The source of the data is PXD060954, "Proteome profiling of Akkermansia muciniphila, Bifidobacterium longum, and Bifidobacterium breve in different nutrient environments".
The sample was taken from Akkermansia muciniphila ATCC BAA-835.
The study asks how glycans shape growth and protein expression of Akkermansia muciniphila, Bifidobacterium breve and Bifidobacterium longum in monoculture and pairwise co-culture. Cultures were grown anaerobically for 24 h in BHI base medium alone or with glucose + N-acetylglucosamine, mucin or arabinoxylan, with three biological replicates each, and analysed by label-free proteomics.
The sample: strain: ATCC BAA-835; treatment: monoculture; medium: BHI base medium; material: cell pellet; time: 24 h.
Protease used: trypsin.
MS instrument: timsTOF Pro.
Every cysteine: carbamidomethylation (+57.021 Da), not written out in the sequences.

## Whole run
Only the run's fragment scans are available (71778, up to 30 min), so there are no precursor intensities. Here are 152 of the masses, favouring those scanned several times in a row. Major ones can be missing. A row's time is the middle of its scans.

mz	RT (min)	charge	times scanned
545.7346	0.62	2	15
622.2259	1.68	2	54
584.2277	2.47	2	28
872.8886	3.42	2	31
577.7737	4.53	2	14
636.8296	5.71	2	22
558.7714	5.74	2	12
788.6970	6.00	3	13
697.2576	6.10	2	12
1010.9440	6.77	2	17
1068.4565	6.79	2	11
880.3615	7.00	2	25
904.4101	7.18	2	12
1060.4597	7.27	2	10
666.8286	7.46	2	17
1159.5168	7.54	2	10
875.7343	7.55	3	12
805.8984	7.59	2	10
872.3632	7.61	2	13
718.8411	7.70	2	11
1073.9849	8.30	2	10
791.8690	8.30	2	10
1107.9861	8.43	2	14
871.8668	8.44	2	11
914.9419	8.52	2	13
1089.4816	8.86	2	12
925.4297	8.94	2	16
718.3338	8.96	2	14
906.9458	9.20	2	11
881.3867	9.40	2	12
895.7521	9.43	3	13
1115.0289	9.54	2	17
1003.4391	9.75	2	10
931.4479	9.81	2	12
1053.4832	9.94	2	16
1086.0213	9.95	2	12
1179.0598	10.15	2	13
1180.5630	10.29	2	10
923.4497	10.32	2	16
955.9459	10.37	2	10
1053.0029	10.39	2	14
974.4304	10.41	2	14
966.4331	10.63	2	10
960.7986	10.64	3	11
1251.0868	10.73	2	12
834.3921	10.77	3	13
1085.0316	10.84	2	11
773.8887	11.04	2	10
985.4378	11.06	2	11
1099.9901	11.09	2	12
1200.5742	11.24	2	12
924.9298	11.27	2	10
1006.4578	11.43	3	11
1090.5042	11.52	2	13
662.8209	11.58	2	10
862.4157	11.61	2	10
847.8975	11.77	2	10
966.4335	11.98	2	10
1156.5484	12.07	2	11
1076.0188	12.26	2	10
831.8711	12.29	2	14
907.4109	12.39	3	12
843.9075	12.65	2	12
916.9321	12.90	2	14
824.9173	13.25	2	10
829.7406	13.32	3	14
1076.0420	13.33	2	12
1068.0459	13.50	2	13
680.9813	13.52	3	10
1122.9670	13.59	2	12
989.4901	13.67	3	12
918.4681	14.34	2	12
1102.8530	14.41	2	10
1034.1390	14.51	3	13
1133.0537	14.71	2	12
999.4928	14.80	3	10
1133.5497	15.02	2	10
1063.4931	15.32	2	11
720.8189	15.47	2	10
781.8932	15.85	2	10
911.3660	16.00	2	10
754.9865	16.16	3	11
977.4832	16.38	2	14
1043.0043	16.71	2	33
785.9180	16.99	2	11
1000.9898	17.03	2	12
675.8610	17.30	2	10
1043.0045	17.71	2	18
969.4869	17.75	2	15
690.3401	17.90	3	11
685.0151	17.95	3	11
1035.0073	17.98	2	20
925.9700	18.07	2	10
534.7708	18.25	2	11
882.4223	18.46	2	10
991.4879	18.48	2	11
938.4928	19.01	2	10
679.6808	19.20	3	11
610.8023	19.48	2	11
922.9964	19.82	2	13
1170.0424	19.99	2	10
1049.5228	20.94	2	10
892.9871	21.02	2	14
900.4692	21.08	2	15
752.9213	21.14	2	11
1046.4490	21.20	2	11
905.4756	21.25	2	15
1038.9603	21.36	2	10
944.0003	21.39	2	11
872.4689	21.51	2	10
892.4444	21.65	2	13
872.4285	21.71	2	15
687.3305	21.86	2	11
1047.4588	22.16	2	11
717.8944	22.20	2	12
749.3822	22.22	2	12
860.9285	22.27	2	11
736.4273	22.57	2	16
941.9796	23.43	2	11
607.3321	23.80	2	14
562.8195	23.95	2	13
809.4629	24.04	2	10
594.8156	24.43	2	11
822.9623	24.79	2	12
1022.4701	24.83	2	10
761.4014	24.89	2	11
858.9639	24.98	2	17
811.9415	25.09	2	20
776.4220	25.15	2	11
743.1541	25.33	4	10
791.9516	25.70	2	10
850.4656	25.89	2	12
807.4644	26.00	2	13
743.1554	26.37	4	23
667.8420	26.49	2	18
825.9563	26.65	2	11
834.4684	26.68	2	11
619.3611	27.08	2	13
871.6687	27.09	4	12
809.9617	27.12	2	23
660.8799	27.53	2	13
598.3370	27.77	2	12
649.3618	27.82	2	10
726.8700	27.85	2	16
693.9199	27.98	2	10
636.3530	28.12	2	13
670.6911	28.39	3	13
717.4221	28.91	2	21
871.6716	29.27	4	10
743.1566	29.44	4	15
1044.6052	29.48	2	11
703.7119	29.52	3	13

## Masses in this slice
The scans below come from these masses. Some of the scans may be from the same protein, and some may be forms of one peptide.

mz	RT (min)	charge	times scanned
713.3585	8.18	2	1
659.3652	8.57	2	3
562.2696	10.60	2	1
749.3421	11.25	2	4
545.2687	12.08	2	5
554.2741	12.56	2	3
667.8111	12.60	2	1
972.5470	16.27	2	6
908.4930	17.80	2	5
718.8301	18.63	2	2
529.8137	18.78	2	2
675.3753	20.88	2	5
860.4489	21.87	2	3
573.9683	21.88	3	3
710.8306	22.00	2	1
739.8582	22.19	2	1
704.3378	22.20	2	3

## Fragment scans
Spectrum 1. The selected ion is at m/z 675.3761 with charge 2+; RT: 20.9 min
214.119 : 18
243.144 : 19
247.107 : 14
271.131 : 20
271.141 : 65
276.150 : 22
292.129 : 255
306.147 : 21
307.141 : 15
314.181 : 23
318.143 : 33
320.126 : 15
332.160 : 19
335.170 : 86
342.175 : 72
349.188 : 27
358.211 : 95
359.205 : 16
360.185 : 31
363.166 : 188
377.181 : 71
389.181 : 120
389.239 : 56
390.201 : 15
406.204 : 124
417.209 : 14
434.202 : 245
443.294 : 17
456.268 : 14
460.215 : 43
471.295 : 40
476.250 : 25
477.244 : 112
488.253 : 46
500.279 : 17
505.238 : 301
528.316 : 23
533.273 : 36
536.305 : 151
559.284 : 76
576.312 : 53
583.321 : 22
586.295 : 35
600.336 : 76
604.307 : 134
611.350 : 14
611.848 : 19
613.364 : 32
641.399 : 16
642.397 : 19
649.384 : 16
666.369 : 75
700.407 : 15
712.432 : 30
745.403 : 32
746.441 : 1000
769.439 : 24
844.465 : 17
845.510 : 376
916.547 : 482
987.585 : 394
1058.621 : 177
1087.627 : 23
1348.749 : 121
What each peak is: 389.239 y3, 536.305 y4, 649.384 y5, 746.441 y6, 845.510 y7, 916.547 y8, 987.585 y9, 1058.621 y10, 611.350 y11++, 292.129 b3, 363.166 b4, 434.202 b5, 505.238 b6, 604.307 b7, 586.295 b7-H2O, 335.170 a4, 406.204 a5, 477.244 a6, 576.312 a7, 666.369 precursor-H2O++, 214.119 internal AAA, 358.211 internal PIF, 377.181 internal AYAA, 390.201 internal FIE, 471.295 internal PIFI, 600.336 internal PIFIE, 611.848 y11++ 13C
Possible identities:
1. GAYAAAVPIFIEK, probability 99%

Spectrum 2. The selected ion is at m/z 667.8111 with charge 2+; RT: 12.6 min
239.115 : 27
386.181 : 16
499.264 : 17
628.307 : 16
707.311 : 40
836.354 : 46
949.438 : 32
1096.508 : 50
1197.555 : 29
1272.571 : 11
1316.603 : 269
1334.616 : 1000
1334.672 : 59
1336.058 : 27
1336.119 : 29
What each peak is: 707.311 y6, 836.354 y7, 949.438 y8, 1096.508 y9, 1197.555 y10, 239.115 b2, 386.181 b3, 499.264 b4, 628.307 b5, 1334.616 precursor
Possible identities:
1. HTFIEGSICDR, probability 99%

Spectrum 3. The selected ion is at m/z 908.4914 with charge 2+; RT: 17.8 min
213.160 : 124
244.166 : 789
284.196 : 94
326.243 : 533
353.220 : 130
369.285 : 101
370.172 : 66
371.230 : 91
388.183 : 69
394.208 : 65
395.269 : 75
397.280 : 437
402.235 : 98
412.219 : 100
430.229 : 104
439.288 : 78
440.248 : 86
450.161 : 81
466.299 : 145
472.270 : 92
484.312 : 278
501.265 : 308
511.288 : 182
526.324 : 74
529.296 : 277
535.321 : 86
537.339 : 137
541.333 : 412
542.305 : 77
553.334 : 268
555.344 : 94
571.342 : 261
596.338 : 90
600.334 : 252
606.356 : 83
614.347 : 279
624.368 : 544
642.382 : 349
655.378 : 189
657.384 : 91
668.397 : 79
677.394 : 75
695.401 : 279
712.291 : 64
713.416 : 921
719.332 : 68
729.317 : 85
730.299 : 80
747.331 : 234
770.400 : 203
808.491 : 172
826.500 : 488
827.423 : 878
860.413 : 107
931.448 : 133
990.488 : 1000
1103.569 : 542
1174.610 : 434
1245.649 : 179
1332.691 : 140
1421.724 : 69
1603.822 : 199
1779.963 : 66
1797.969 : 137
What each peak is: 244.166 y2, 541.333 y5, 655.378 y6, 770.400 y7, 827.423 y8, 990.488 y9, 1103.569 y10, 1174.610 y11, 1245.649 y12, 1332.691 y13, 1603.822 y16, 213.160 b2, 326.243 b3, 397.280 b4, 484.312 b5, 571.342 b6, 642.382 b7, 713.416 b8, 826.500 b9, 466.299 b5-H2O, 553.334 b6-H2O, 624.368 b7-H2O, 695.401 b8-H2O, 808.491 b9-H2O, 369.285 a4, 284.196 internal VLA, 371.230 internal VLAS, 412.219 internal NPTV, 450.161 internal YGDN
Possible identities:
1. IVLASSAAIYGDNPTVPK, probability 99%

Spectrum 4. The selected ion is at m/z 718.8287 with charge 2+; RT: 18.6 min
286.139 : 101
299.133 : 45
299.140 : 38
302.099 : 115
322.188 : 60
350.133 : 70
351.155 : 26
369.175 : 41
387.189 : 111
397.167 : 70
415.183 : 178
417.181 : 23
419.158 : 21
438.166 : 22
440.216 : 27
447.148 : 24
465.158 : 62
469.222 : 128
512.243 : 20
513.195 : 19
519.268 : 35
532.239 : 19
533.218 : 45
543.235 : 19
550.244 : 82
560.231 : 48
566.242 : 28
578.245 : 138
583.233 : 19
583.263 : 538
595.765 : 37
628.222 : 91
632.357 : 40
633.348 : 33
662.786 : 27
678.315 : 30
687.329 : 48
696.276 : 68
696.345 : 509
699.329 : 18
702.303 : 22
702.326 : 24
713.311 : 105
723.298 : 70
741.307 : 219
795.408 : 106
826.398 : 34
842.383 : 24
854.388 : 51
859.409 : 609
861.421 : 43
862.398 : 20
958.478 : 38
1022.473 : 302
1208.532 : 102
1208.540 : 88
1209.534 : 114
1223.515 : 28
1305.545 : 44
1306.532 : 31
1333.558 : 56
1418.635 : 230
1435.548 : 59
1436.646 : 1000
What each peak is: 322.188 y2, 469.222 y3, 583.263 y4, 696.345 y5, 859.409 y6, 1022.473 y7, 1208.540 y9, 286.139 b3, 415.183 b4, 578.245 b5, 741.307 b6, 854.388 b7, 519.268 y4-CH4SO, 566.242 y4-NH3, 795.408 y6-CH4SO, 842.383 y6-NH3, 958.478 y7-CH4SO, 595.765 y9-H2O++, 1305.545 y10-H2O, 1306.532 y10-NH3, 397.167 b4-H2O, 560.231 b5-H2O, 723.298 b6-H2O, 387.189 a4, 713.311 a6, 826.398 a7, 1436.646 precursor, 302.099 internal DGE, 350.133 internal GEY, 440.216 internal YYL, 465.158 internal DGEY, 513.195 internal GEYY, 1209.534 y9 13C
Possible identities:
1. LDGEYYLNM(ox)FR, probability 99%

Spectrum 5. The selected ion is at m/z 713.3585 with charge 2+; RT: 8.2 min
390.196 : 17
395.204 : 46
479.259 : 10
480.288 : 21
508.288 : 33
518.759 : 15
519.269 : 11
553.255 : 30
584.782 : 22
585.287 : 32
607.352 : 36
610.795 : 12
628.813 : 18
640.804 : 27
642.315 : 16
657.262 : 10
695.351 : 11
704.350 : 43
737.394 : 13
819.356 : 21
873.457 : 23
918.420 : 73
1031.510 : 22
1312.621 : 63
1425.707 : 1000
What each peak is: 390.196 y3, 553.255 y4, 819.356 y6, 918.420 y7, 1031.510 y8, 584.782 y9++, 1312.621 y11, 395.204 b4, 508.288 b5, 607.352 b6, 873.457 b8, 518.759 b9++, 480.288 a5, 704.350 precursor-H2O++, 1425.707 precursor, 479.259 internal HIVE, 585.287 y9++ 13C
Possible identities:
1. IGSHIVEHYQDK, probability 99%

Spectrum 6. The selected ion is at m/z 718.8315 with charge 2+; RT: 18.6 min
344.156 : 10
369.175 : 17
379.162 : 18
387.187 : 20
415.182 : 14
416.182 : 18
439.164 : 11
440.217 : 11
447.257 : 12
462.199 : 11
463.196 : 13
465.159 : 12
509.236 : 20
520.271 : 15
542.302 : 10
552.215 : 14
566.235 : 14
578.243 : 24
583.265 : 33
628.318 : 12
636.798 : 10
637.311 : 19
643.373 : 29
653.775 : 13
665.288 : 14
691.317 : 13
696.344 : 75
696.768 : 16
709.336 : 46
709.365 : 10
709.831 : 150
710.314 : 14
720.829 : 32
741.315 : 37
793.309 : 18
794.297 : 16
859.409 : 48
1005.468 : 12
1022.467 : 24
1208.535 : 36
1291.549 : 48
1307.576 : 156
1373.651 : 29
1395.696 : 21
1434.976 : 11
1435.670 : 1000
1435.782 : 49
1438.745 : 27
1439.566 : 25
Same precursor as scan 4 and at about the same time. The peaks in common include that scan's b4, b5, b6, y4, y5, y6, y7 and y9.
What each peak is: 583.265 y4, 696.344 y5, 859.409 y6, 1022.467 y7, 1208.535 y9, 415.182 b4, 578.243 b5, 741.315 b6, 566.235 y4-NH3, 1005.468 y7-NH3, 653.775 y10-NH3++, 387.187 a4, 709.831 precursor-H2O++, 710.314 precursor-NH3++, 440.217 internal YYL, 465.159 internal DGEY
Possible identities:
1. LDGEYYLNM(ox)FR, probability 90%

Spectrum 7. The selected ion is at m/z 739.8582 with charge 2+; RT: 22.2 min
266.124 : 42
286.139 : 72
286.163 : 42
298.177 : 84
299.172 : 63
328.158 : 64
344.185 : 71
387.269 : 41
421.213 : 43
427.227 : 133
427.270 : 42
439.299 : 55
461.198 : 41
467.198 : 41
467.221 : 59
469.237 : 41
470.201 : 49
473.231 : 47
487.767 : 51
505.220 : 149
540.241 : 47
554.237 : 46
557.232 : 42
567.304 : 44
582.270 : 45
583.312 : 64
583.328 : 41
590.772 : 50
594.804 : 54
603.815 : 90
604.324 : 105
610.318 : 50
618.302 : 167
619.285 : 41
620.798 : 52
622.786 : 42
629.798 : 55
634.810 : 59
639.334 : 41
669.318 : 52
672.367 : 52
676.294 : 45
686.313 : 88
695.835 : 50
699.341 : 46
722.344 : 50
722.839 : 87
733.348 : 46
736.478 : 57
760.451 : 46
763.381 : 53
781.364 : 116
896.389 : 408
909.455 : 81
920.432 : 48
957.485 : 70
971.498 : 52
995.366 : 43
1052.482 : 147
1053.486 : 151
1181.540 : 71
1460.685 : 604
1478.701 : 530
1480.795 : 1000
What each peak is: 505.220 y4, 618.302 y5, 781.364 y6, 896.389 y7, 1052.482 y9, 590.772 y10++, 299.172 b3, 427.227 b4, 583.312 b6, 467.221 b5-NH3, 620.798 b11-H2O++, 1478.701 precursor, 1053.486 y9 13C
Possible identities:
1. QAVQGVDYIFHMA, probability 99%

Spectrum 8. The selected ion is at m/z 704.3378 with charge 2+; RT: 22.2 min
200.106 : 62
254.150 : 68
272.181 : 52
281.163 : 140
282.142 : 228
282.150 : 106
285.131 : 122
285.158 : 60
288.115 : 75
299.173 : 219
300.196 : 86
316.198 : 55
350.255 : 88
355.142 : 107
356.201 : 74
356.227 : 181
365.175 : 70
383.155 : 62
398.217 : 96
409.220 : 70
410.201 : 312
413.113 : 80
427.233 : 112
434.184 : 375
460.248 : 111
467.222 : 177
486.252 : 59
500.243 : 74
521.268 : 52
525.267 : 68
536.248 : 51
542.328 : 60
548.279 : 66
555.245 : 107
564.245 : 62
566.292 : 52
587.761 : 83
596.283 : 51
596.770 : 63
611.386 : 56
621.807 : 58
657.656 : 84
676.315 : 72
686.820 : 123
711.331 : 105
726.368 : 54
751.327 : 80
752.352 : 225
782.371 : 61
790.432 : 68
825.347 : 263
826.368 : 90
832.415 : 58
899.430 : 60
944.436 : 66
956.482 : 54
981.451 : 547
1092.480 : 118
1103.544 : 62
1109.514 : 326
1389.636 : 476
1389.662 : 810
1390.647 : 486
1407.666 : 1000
Relative to scan 7, this peptide measures about 71.04 Da lighter. Shared peaks include scan 7's b3 and b4. Shifted by that mass: that scan's y4 to 434.184 (y3 here), y7 to 825.347 (y6 here), y9 to 981.451 (y8 here).
What each peak is: 434.184 y3, 825.347 y6, 981.451 y8, 1109.514 y9, 200.106 b2, 299.173 b3, 427.233 b4, 1092.480 y9-NH3, 596.283 y10-NH3++, 281.163 b3-H2O, 282.142 b3-NH3, 409.220 b4-H2O, 410.201 b4-NH3, 467.222 b5-NH3, 566.292 b6-NH3, 956.482 b9-H2O, 1103.544 b10-H2O, 285.158 internal VQG
Possible identities:
1. QAVQGVDYIFHM, probability 85%
2. anything else, probability 15%

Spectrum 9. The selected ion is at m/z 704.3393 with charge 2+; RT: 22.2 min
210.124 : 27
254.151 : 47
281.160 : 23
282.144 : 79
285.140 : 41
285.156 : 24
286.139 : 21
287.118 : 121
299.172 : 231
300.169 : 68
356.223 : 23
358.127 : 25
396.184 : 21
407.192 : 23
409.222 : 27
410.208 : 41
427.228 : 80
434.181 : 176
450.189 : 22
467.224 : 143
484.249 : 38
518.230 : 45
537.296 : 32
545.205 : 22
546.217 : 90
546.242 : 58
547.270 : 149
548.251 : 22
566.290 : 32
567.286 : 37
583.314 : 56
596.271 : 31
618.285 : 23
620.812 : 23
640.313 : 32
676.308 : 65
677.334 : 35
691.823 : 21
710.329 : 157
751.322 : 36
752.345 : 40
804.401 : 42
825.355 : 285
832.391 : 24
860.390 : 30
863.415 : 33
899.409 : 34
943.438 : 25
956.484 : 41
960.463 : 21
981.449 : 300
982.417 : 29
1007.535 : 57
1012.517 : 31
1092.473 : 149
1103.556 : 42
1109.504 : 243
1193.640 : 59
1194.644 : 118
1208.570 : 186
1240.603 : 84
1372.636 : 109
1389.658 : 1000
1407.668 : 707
Same precursor as scan 8 and at about the same time. The peaks in common include that scan's b3, b4, y3, y6, y8 and y9.
What each peak is: 287.118 y2, 434.181 y3, 547.270 y4, 710.329 y5, 825.355 y6, 981.449 y8, 1109.504 y9, 1208.570 y10, 640.313 y11++, 299.172 b3, 427.228 b4, 484.249 b5, 583.314 b6, 1092.473 y9-NH3, 546.242 y9-H2O++, 596.271 y10-NH3++, 281.160 b3-H2O, 282.144 b3-NH3, 409.222 b4-H2O, 410.208 b4-NH3, 467.224 b5-NH3, 566.290 b6-NH3, 956.484 b9-H2O, 1103.556 b10-H2O, 1240.603 b11-H2O, 620.812 b11-H2O++, 1407.668 precursor, 285.156 internal VQG
Possible identities:
1. QAVQGVDYIFHM, probability 99%

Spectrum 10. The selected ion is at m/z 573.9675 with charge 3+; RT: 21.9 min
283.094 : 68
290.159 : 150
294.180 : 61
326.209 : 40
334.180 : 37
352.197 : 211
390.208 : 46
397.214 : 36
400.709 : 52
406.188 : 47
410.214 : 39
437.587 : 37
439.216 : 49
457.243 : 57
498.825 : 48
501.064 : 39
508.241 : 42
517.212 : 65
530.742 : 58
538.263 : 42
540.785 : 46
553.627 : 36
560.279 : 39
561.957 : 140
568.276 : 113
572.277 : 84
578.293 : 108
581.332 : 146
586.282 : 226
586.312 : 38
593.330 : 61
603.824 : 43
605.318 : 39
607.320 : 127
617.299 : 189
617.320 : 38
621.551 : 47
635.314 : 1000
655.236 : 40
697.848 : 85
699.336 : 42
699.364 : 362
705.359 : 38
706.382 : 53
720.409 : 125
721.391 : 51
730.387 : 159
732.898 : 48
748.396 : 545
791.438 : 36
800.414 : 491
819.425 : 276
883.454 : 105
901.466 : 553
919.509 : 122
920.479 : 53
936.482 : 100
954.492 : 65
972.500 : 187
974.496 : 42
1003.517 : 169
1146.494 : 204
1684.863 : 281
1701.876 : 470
What each peak is: 294.180 y2, 457.243 y3, 586.282 y4, 699.364 y5, 800.414 y6, 400.709 y6++, 901.466 y7, 972.500 y8, 352.197 b3, 578.293 b5, 635.314 b6, 748.396 b7, 819.425 b8, 410.214 b8++, 920.479 b9, 568.276 y4-H2O, 883.454 y7-H2O, 954.492 y8-H2O, 560.279 b5-H2O, 617.299 b6-H2O, 730.387 b7-H2O, 1003.517 b10-H2O, 607.320 a6, 791.438 a8
Possible identities:
1. HTLPEGLATTLEYFK, probability 99%

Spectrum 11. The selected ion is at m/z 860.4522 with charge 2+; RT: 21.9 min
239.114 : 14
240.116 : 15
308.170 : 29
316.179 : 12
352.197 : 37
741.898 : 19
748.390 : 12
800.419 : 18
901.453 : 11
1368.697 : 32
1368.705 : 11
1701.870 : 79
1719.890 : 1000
Same neutral mass as scan 10, at another charge and at about the same time. Recurring here: that scan's b3, b7, y6 and y7.
What each peak is: 800.419 y6, 901.453 y7, 1368.705 y12, 239.114 b2, 352.197 b3, 748.390 b7, 1719.890 precursor
Possible identities:
1. HTLPEGLATTLEYFK, probability 90%

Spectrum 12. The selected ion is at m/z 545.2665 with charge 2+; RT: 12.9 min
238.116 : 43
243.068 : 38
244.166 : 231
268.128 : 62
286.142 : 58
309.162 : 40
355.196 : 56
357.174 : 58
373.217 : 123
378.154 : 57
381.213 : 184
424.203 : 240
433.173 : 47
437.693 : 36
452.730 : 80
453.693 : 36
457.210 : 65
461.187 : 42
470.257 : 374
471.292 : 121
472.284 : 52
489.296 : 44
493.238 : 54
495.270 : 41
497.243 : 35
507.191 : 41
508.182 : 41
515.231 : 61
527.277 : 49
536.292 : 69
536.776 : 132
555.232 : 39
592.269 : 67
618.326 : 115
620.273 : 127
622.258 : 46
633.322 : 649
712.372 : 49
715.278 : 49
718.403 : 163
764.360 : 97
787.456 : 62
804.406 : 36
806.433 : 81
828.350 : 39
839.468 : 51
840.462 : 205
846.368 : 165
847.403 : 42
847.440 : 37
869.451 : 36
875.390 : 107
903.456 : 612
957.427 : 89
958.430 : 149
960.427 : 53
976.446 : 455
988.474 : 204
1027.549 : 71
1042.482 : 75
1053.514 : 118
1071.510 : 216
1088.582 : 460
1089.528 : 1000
What each peak is: 244.166 y2, 470.257 y4, 633.322 y5, 764.360 y6, 847.403 y7, 424.203 y7++, 976.446 y8, 457.210 b4, 620.273 b5, 846.368 b7, 355.196 y3-H2O, 958.430 y8-H2O, 828.350 b7-H2O, 1089.528 precursor, 507.191 internal ET(-h2o)MY
Possible identities:
1. LET(-h2o)MYPEPK, probability 85%
2. anything else, probability 15%

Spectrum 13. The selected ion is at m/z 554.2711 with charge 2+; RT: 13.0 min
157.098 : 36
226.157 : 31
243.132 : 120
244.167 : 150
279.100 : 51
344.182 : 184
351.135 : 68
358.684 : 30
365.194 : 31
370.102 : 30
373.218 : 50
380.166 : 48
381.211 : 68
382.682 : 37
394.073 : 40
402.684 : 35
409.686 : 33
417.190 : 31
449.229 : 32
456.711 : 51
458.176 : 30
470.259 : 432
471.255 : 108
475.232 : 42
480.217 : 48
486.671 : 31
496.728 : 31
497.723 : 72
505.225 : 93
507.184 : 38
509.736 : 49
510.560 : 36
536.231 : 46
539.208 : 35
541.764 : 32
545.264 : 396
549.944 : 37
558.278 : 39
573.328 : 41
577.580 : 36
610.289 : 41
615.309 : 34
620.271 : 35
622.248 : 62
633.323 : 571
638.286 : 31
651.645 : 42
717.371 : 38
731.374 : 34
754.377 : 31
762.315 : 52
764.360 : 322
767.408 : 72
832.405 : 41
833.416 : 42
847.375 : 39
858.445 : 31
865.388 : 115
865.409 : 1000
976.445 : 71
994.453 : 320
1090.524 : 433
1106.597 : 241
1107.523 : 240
Against scan 12, the neutral mass is about 18.01 Da heavier. The peaks in common include that scan's y2, y4, y5 and y6. Shifted by that mass: scan 12's b5 to 638.286, y7 to 865.409, y8 to 994.453.
What each peak is: 244.167 y2, 470.259 y4, 633.323 y5, 764.360 y6, 382.682 y6++, 865.409 y7, 994.453 y8, 497.723 y8++, 243.132 b2, 344.182 b3, 638.286 b5, 615.309 y5-H2O, 976.445 y8-H2O, 620.271 b5-H2O, 610.289 a5, 545.264 precursor-H2O++
Possible identities:
1. LETMYPEPK, probability 99%

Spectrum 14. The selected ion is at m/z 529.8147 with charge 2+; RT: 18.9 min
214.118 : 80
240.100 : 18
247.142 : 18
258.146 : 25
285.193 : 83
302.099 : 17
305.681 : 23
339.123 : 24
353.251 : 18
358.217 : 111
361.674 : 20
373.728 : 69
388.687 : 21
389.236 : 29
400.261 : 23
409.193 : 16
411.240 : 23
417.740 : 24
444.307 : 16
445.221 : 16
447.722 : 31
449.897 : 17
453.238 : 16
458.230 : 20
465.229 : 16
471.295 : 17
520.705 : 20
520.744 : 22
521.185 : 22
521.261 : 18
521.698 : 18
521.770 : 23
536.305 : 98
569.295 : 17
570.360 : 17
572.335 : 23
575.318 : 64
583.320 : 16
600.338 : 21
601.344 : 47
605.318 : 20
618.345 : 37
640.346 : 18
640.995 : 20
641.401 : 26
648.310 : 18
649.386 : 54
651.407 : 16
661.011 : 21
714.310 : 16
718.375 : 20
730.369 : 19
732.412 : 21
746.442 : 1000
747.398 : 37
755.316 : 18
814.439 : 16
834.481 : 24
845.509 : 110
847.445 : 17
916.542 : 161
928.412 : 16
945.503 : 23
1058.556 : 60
Compared with scan 1, this peptide measures about 291.12 Da lighter. The peaks in common include scan 1's y3, y4, y5, y6, y7 and y8. Shifted by that mass: scan 1's b6 to 214.118 (b3 here).
What each peak is: 389.236 y3, 536.305 y4, 649.386 y5, 746.442 y6, 373.728 y6++, 845.509 y7, 916.542 y8, 214.118 b3, 258.146 y2-H2O, 471.295 internal PIFI, 600.338 internal PIFIE
Possible identities:
1. AAAVPIFIEK, probability 99%

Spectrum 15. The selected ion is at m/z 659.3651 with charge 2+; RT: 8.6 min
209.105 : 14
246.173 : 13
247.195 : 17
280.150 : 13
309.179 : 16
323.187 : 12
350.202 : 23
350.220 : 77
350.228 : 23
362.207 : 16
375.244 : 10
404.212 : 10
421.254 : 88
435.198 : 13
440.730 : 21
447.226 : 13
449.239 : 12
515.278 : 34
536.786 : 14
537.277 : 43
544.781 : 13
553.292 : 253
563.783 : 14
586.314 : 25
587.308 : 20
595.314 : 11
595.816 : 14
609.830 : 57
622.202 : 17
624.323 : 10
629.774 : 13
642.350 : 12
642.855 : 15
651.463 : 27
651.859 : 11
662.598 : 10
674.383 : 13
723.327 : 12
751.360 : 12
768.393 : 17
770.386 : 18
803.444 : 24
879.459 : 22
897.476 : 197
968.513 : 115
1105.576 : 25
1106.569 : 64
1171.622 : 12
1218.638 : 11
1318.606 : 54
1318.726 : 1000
What each peak is: 515.278 y5, 897.476 y8, 449.239 y8++, 968.513 y9, 1105.576 y10, 553.292 y10++, 1218.638 y11, 609.830 y11++, 350.220 b3, 421.254 b4, 803.444 b7, 536.786 b10++, 1171.622 b11, 586.314 b11++, 879.459 y8-H2O, 440.730 y8-NH3++, 544.781 y10-NH3++, 435.198 internal HAPE, 537.277 internal PERPG
Possible identities:
1. VLHAPERPGDVK, probability 99%

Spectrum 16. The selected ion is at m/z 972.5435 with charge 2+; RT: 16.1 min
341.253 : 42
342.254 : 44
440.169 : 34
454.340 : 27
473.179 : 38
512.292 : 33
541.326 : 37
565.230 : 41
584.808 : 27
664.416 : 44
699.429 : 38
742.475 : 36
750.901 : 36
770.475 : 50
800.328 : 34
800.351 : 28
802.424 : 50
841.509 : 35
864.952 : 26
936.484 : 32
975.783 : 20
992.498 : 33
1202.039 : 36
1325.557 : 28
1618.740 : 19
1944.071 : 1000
Against scan 3, the neutral mass is about 128.10 Da heavier. Shared peaks include that scan's y5. Moved by the same mass: that scan's b3 to 454.340 (b4 here), b7 to 770.475 (b8 here), b8 to 841.509 (b9 here).
What each peak is: 541.326 y5, 802.424 y16++, 341.253 b3, 454.340 b4, 699.429 b7, 770.475 b8, 841.509 b9, 750.901 b15++, 742.475 a8, 1944.071 precursor
Possible identities:
1. KIVLASSAAIYGDNPTVPK, probability 90%

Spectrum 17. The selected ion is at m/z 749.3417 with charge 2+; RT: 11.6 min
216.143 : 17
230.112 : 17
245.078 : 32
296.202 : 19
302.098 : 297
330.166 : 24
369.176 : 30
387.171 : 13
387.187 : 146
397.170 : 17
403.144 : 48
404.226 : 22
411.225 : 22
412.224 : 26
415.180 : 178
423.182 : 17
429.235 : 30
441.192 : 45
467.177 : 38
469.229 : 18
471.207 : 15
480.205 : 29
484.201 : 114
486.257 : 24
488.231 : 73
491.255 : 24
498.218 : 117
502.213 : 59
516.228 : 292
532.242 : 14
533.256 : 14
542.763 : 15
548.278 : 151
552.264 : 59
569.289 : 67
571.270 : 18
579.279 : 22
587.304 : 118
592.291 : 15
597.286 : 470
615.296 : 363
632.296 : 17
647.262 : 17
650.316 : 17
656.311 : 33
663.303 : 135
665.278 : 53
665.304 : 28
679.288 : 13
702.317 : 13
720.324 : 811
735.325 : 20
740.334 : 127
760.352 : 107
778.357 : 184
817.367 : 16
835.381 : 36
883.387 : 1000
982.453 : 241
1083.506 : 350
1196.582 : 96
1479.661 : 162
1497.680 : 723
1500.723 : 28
What each peak is: 404.226 y3, 491.255 y4, 548.278 y5, 663.303 y6, 720.324 y7, 883.387 y8, 982.453 y9, 1083.506 y10, 1196.582 y11, 656.311 y12++, 302.098 b3, 415.180 b4, 516.228 b5, 615.296 b6, 778.357 b7, 835.381 b8, 702.317 y7-H2O, 533.256 y10-H2O++, 397.170 b4-H2O, 498.218 b5-H2O, 597.286 b6-H2O, 760.352 b7-H2O, 817.367 b8-H2O, 387.187 a4, 488.231 a5, 587.304 a6, 740.334 precursor-H2O++, 1497.680 precursor, 230.112 internal QT, 245.078 internal ED, 330.166 internal DIT, 429.235 internal DITV
Possible identities:
1. GEDITVYGDGSQTR, probability 99%

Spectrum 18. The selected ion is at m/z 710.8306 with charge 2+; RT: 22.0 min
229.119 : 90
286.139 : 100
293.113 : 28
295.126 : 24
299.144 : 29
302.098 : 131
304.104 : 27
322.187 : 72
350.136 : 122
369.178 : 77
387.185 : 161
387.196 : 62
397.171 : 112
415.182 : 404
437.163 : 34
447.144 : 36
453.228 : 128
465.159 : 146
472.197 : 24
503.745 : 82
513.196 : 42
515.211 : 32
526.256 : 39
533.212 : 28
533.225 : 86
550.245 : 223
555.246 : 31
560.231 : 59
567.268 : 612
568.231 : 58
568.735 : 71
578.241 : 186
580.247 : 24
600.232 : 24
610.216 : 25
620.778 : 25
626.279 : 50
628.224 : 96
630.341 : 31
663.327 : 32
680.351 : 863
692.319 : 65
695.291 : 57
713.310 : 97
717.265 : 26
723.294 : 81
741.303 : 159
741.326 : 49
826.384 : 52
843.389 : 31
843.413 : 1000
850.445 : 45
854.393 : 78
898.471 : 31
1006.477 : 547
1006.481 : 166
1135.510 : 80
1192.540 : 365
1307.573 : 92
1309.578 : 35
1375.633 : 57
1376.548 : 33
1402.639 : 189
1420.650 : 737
Compared with scan 4, this peptide measures about 16.00 Da lighter. Shared peaks include scan 4's b3, b4, b5, b6, b7 and y2. Shifted by that mass: that scan's y3 to 453.228, y4 to 567.268, y5 to 680.351, y6 to 843.413, y7 to 1006.481.
What each peak is: 322.187 y2, 453.228 y3, 567.268 y4, 680.351 y5, 843.413 y6, 1006.481 y7, 503.745 y7++, 1135.510 y8, 1192.540 y9, 1307.573 y10, 229.119 b2, 286.139 b3, 415.182 b4, 578.241 b5, 741.303 b6, 854.393 b7, 550.245 y4-NH3, 663.327 y5-NH3, 826.384 y6-NH3, 397.171 b4-H2O, 560.231 b5-H2O, 723.294 b6-H2O, 387.185 a4, 713.310 a6, 1420.650 precursor, 293.113 internal EY, 302.098 internal DGE, 350.136 internal GEY, 465.159 internal DGEY, 513.196 internal GEYY
Possible identities:
1. LDGEYYLNMFR, probability 99%

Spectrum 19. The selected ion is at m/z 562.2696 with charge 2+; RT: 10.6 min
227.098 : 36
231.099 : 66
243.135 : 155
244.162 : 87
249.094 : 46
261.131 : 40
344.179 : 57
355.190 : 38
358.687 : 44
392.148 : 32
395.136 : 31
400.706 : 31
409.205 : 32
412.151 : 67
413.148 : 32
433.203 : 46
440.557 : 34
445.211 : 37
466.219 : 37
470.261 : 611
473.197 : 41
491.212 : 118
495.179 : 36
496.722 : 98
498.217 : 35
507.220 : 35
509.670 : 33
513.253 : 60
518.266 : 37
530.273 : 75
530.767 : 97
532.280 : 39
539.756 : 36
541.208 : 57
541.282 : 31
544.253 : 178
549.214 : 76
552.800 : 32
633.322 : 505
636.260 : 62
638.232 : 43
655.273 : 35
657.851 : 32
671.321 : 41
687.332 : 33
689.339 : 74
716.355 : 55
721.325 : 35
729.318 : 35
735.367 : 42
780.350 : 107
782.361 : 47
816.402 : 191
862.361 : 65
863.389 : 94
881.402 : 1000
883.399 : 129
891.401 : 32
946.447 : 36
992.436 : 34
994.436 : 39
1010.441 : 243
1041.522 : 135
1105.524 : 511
Compared with scan 13, the neutral mass is about 16.00 Da heavier. The peaks in common include scan 13's b2, b3, y2, y4 and y5. Shifted by that mass: that scan's y6 to 780.350, y7 to 881.402, y8 to 1010.441.
What each peak is: 244.162 y2, 470.261 y4, 633.322 y5, 780.350 y6, 881.402 y7, 1010.441 y8, 243.135 b2, 344.179 b3, 491.212 b4, 355.190 y3-H2O, 716.355 y6-CH4SO, 863.389 y7-H2O, 946.447 y8-CH4SO, 992.436 y8-H2O, 496.722 y8-H2O++, 473.197 b4-H2O, 636.260 b5-H2O, 687.332 b6-CH4SO, 862.361 b7-H2O, 412.151 internal TM(ox)Y
Possible identities:
1. LETM(ox)YPEPK, probability 99%

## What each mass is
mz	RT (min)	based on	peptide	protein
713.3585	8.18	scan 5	IGSHIVEHYQDK	NAD-dependent epimerase/dehydratase (B2UL87)
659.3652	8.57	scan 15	VLHAPERPGDVK	NAD-dependent epimerase/dehydratase (B2UL87)
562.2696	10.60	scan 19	LETM(ox)YPEPK	NAD-dependent epimerase/dehydratase (B2UL87)
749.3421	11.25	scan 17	GEDITVYGDGSQTR	NAD-dependent epimerase/dehydratase (B2UL87)
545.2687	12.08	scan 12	LET(-h2o)MYPEPK	NAD-dependent epimerase/dehydratase (B2UL87)
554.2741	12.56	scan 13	LETMYPEPK	NAD-dependent epimerase/dehydratase (B2UL87)
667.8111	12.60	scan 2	HTFIEGSICDR	NAD-dependent epimerase/dehydratase (B2UL87)
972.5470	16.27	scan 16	KIVLASSAAIYGDNPTVPK	NAD-dependent epimerase/dehydratase (B2UL87)
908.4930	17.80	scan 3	IVLASSAAIYGDNPTVPK	NAD-dependent epimerase/dehydratase (B2UL87)
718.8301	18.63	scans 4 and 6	LDGEYYLNM(ox)FR	NAD-dependent epimerase/dehydratase (B2UL87)
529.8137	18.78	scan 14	AAAVPIFIEK	NAD-dependent epimerase/dehydratase (B2UL87)
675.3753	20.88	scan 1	GAYAAAVPIFIEK	NAD-dependent epimerase/dehydratase (B2UL87)
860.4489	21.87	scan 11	HTLPEGLATTLEYFK	NAD-dependent epimerase/dehydratase (B2UL87)
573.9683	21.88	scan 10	HTLPEGLATTLEYFK	NAD-dependent epimerase/dehydratase (B2UL87)
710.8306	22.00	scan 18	LDGEYYLNMFR	NAD-dependent epimerase/dehydratase (B2UL87)
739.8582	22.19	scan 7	QAVQGVDYIFHMA	NAD-dependent epimerase/dehydratase (B2UL87)
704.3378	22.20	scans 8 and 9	QAVQGVDYIFHM	NAD-dependent epimerase/dehydratase (B2UL87)

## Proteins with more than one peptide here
- Scans 1, 2, 3, 4, 5, 6, 7, 8, 9, 10, 11, 12, 13, 14, 15, 16, 17, 18 and 19: 13 peptides of NAD-dependent epimerase/dehydratase (Amuc_0029, B2UL87). These scans cover residues 12-23, 46-56, 61-73, 110-137, 145-155, 179-191, 195-208, 260-271 and 289-303 of its 308 residues.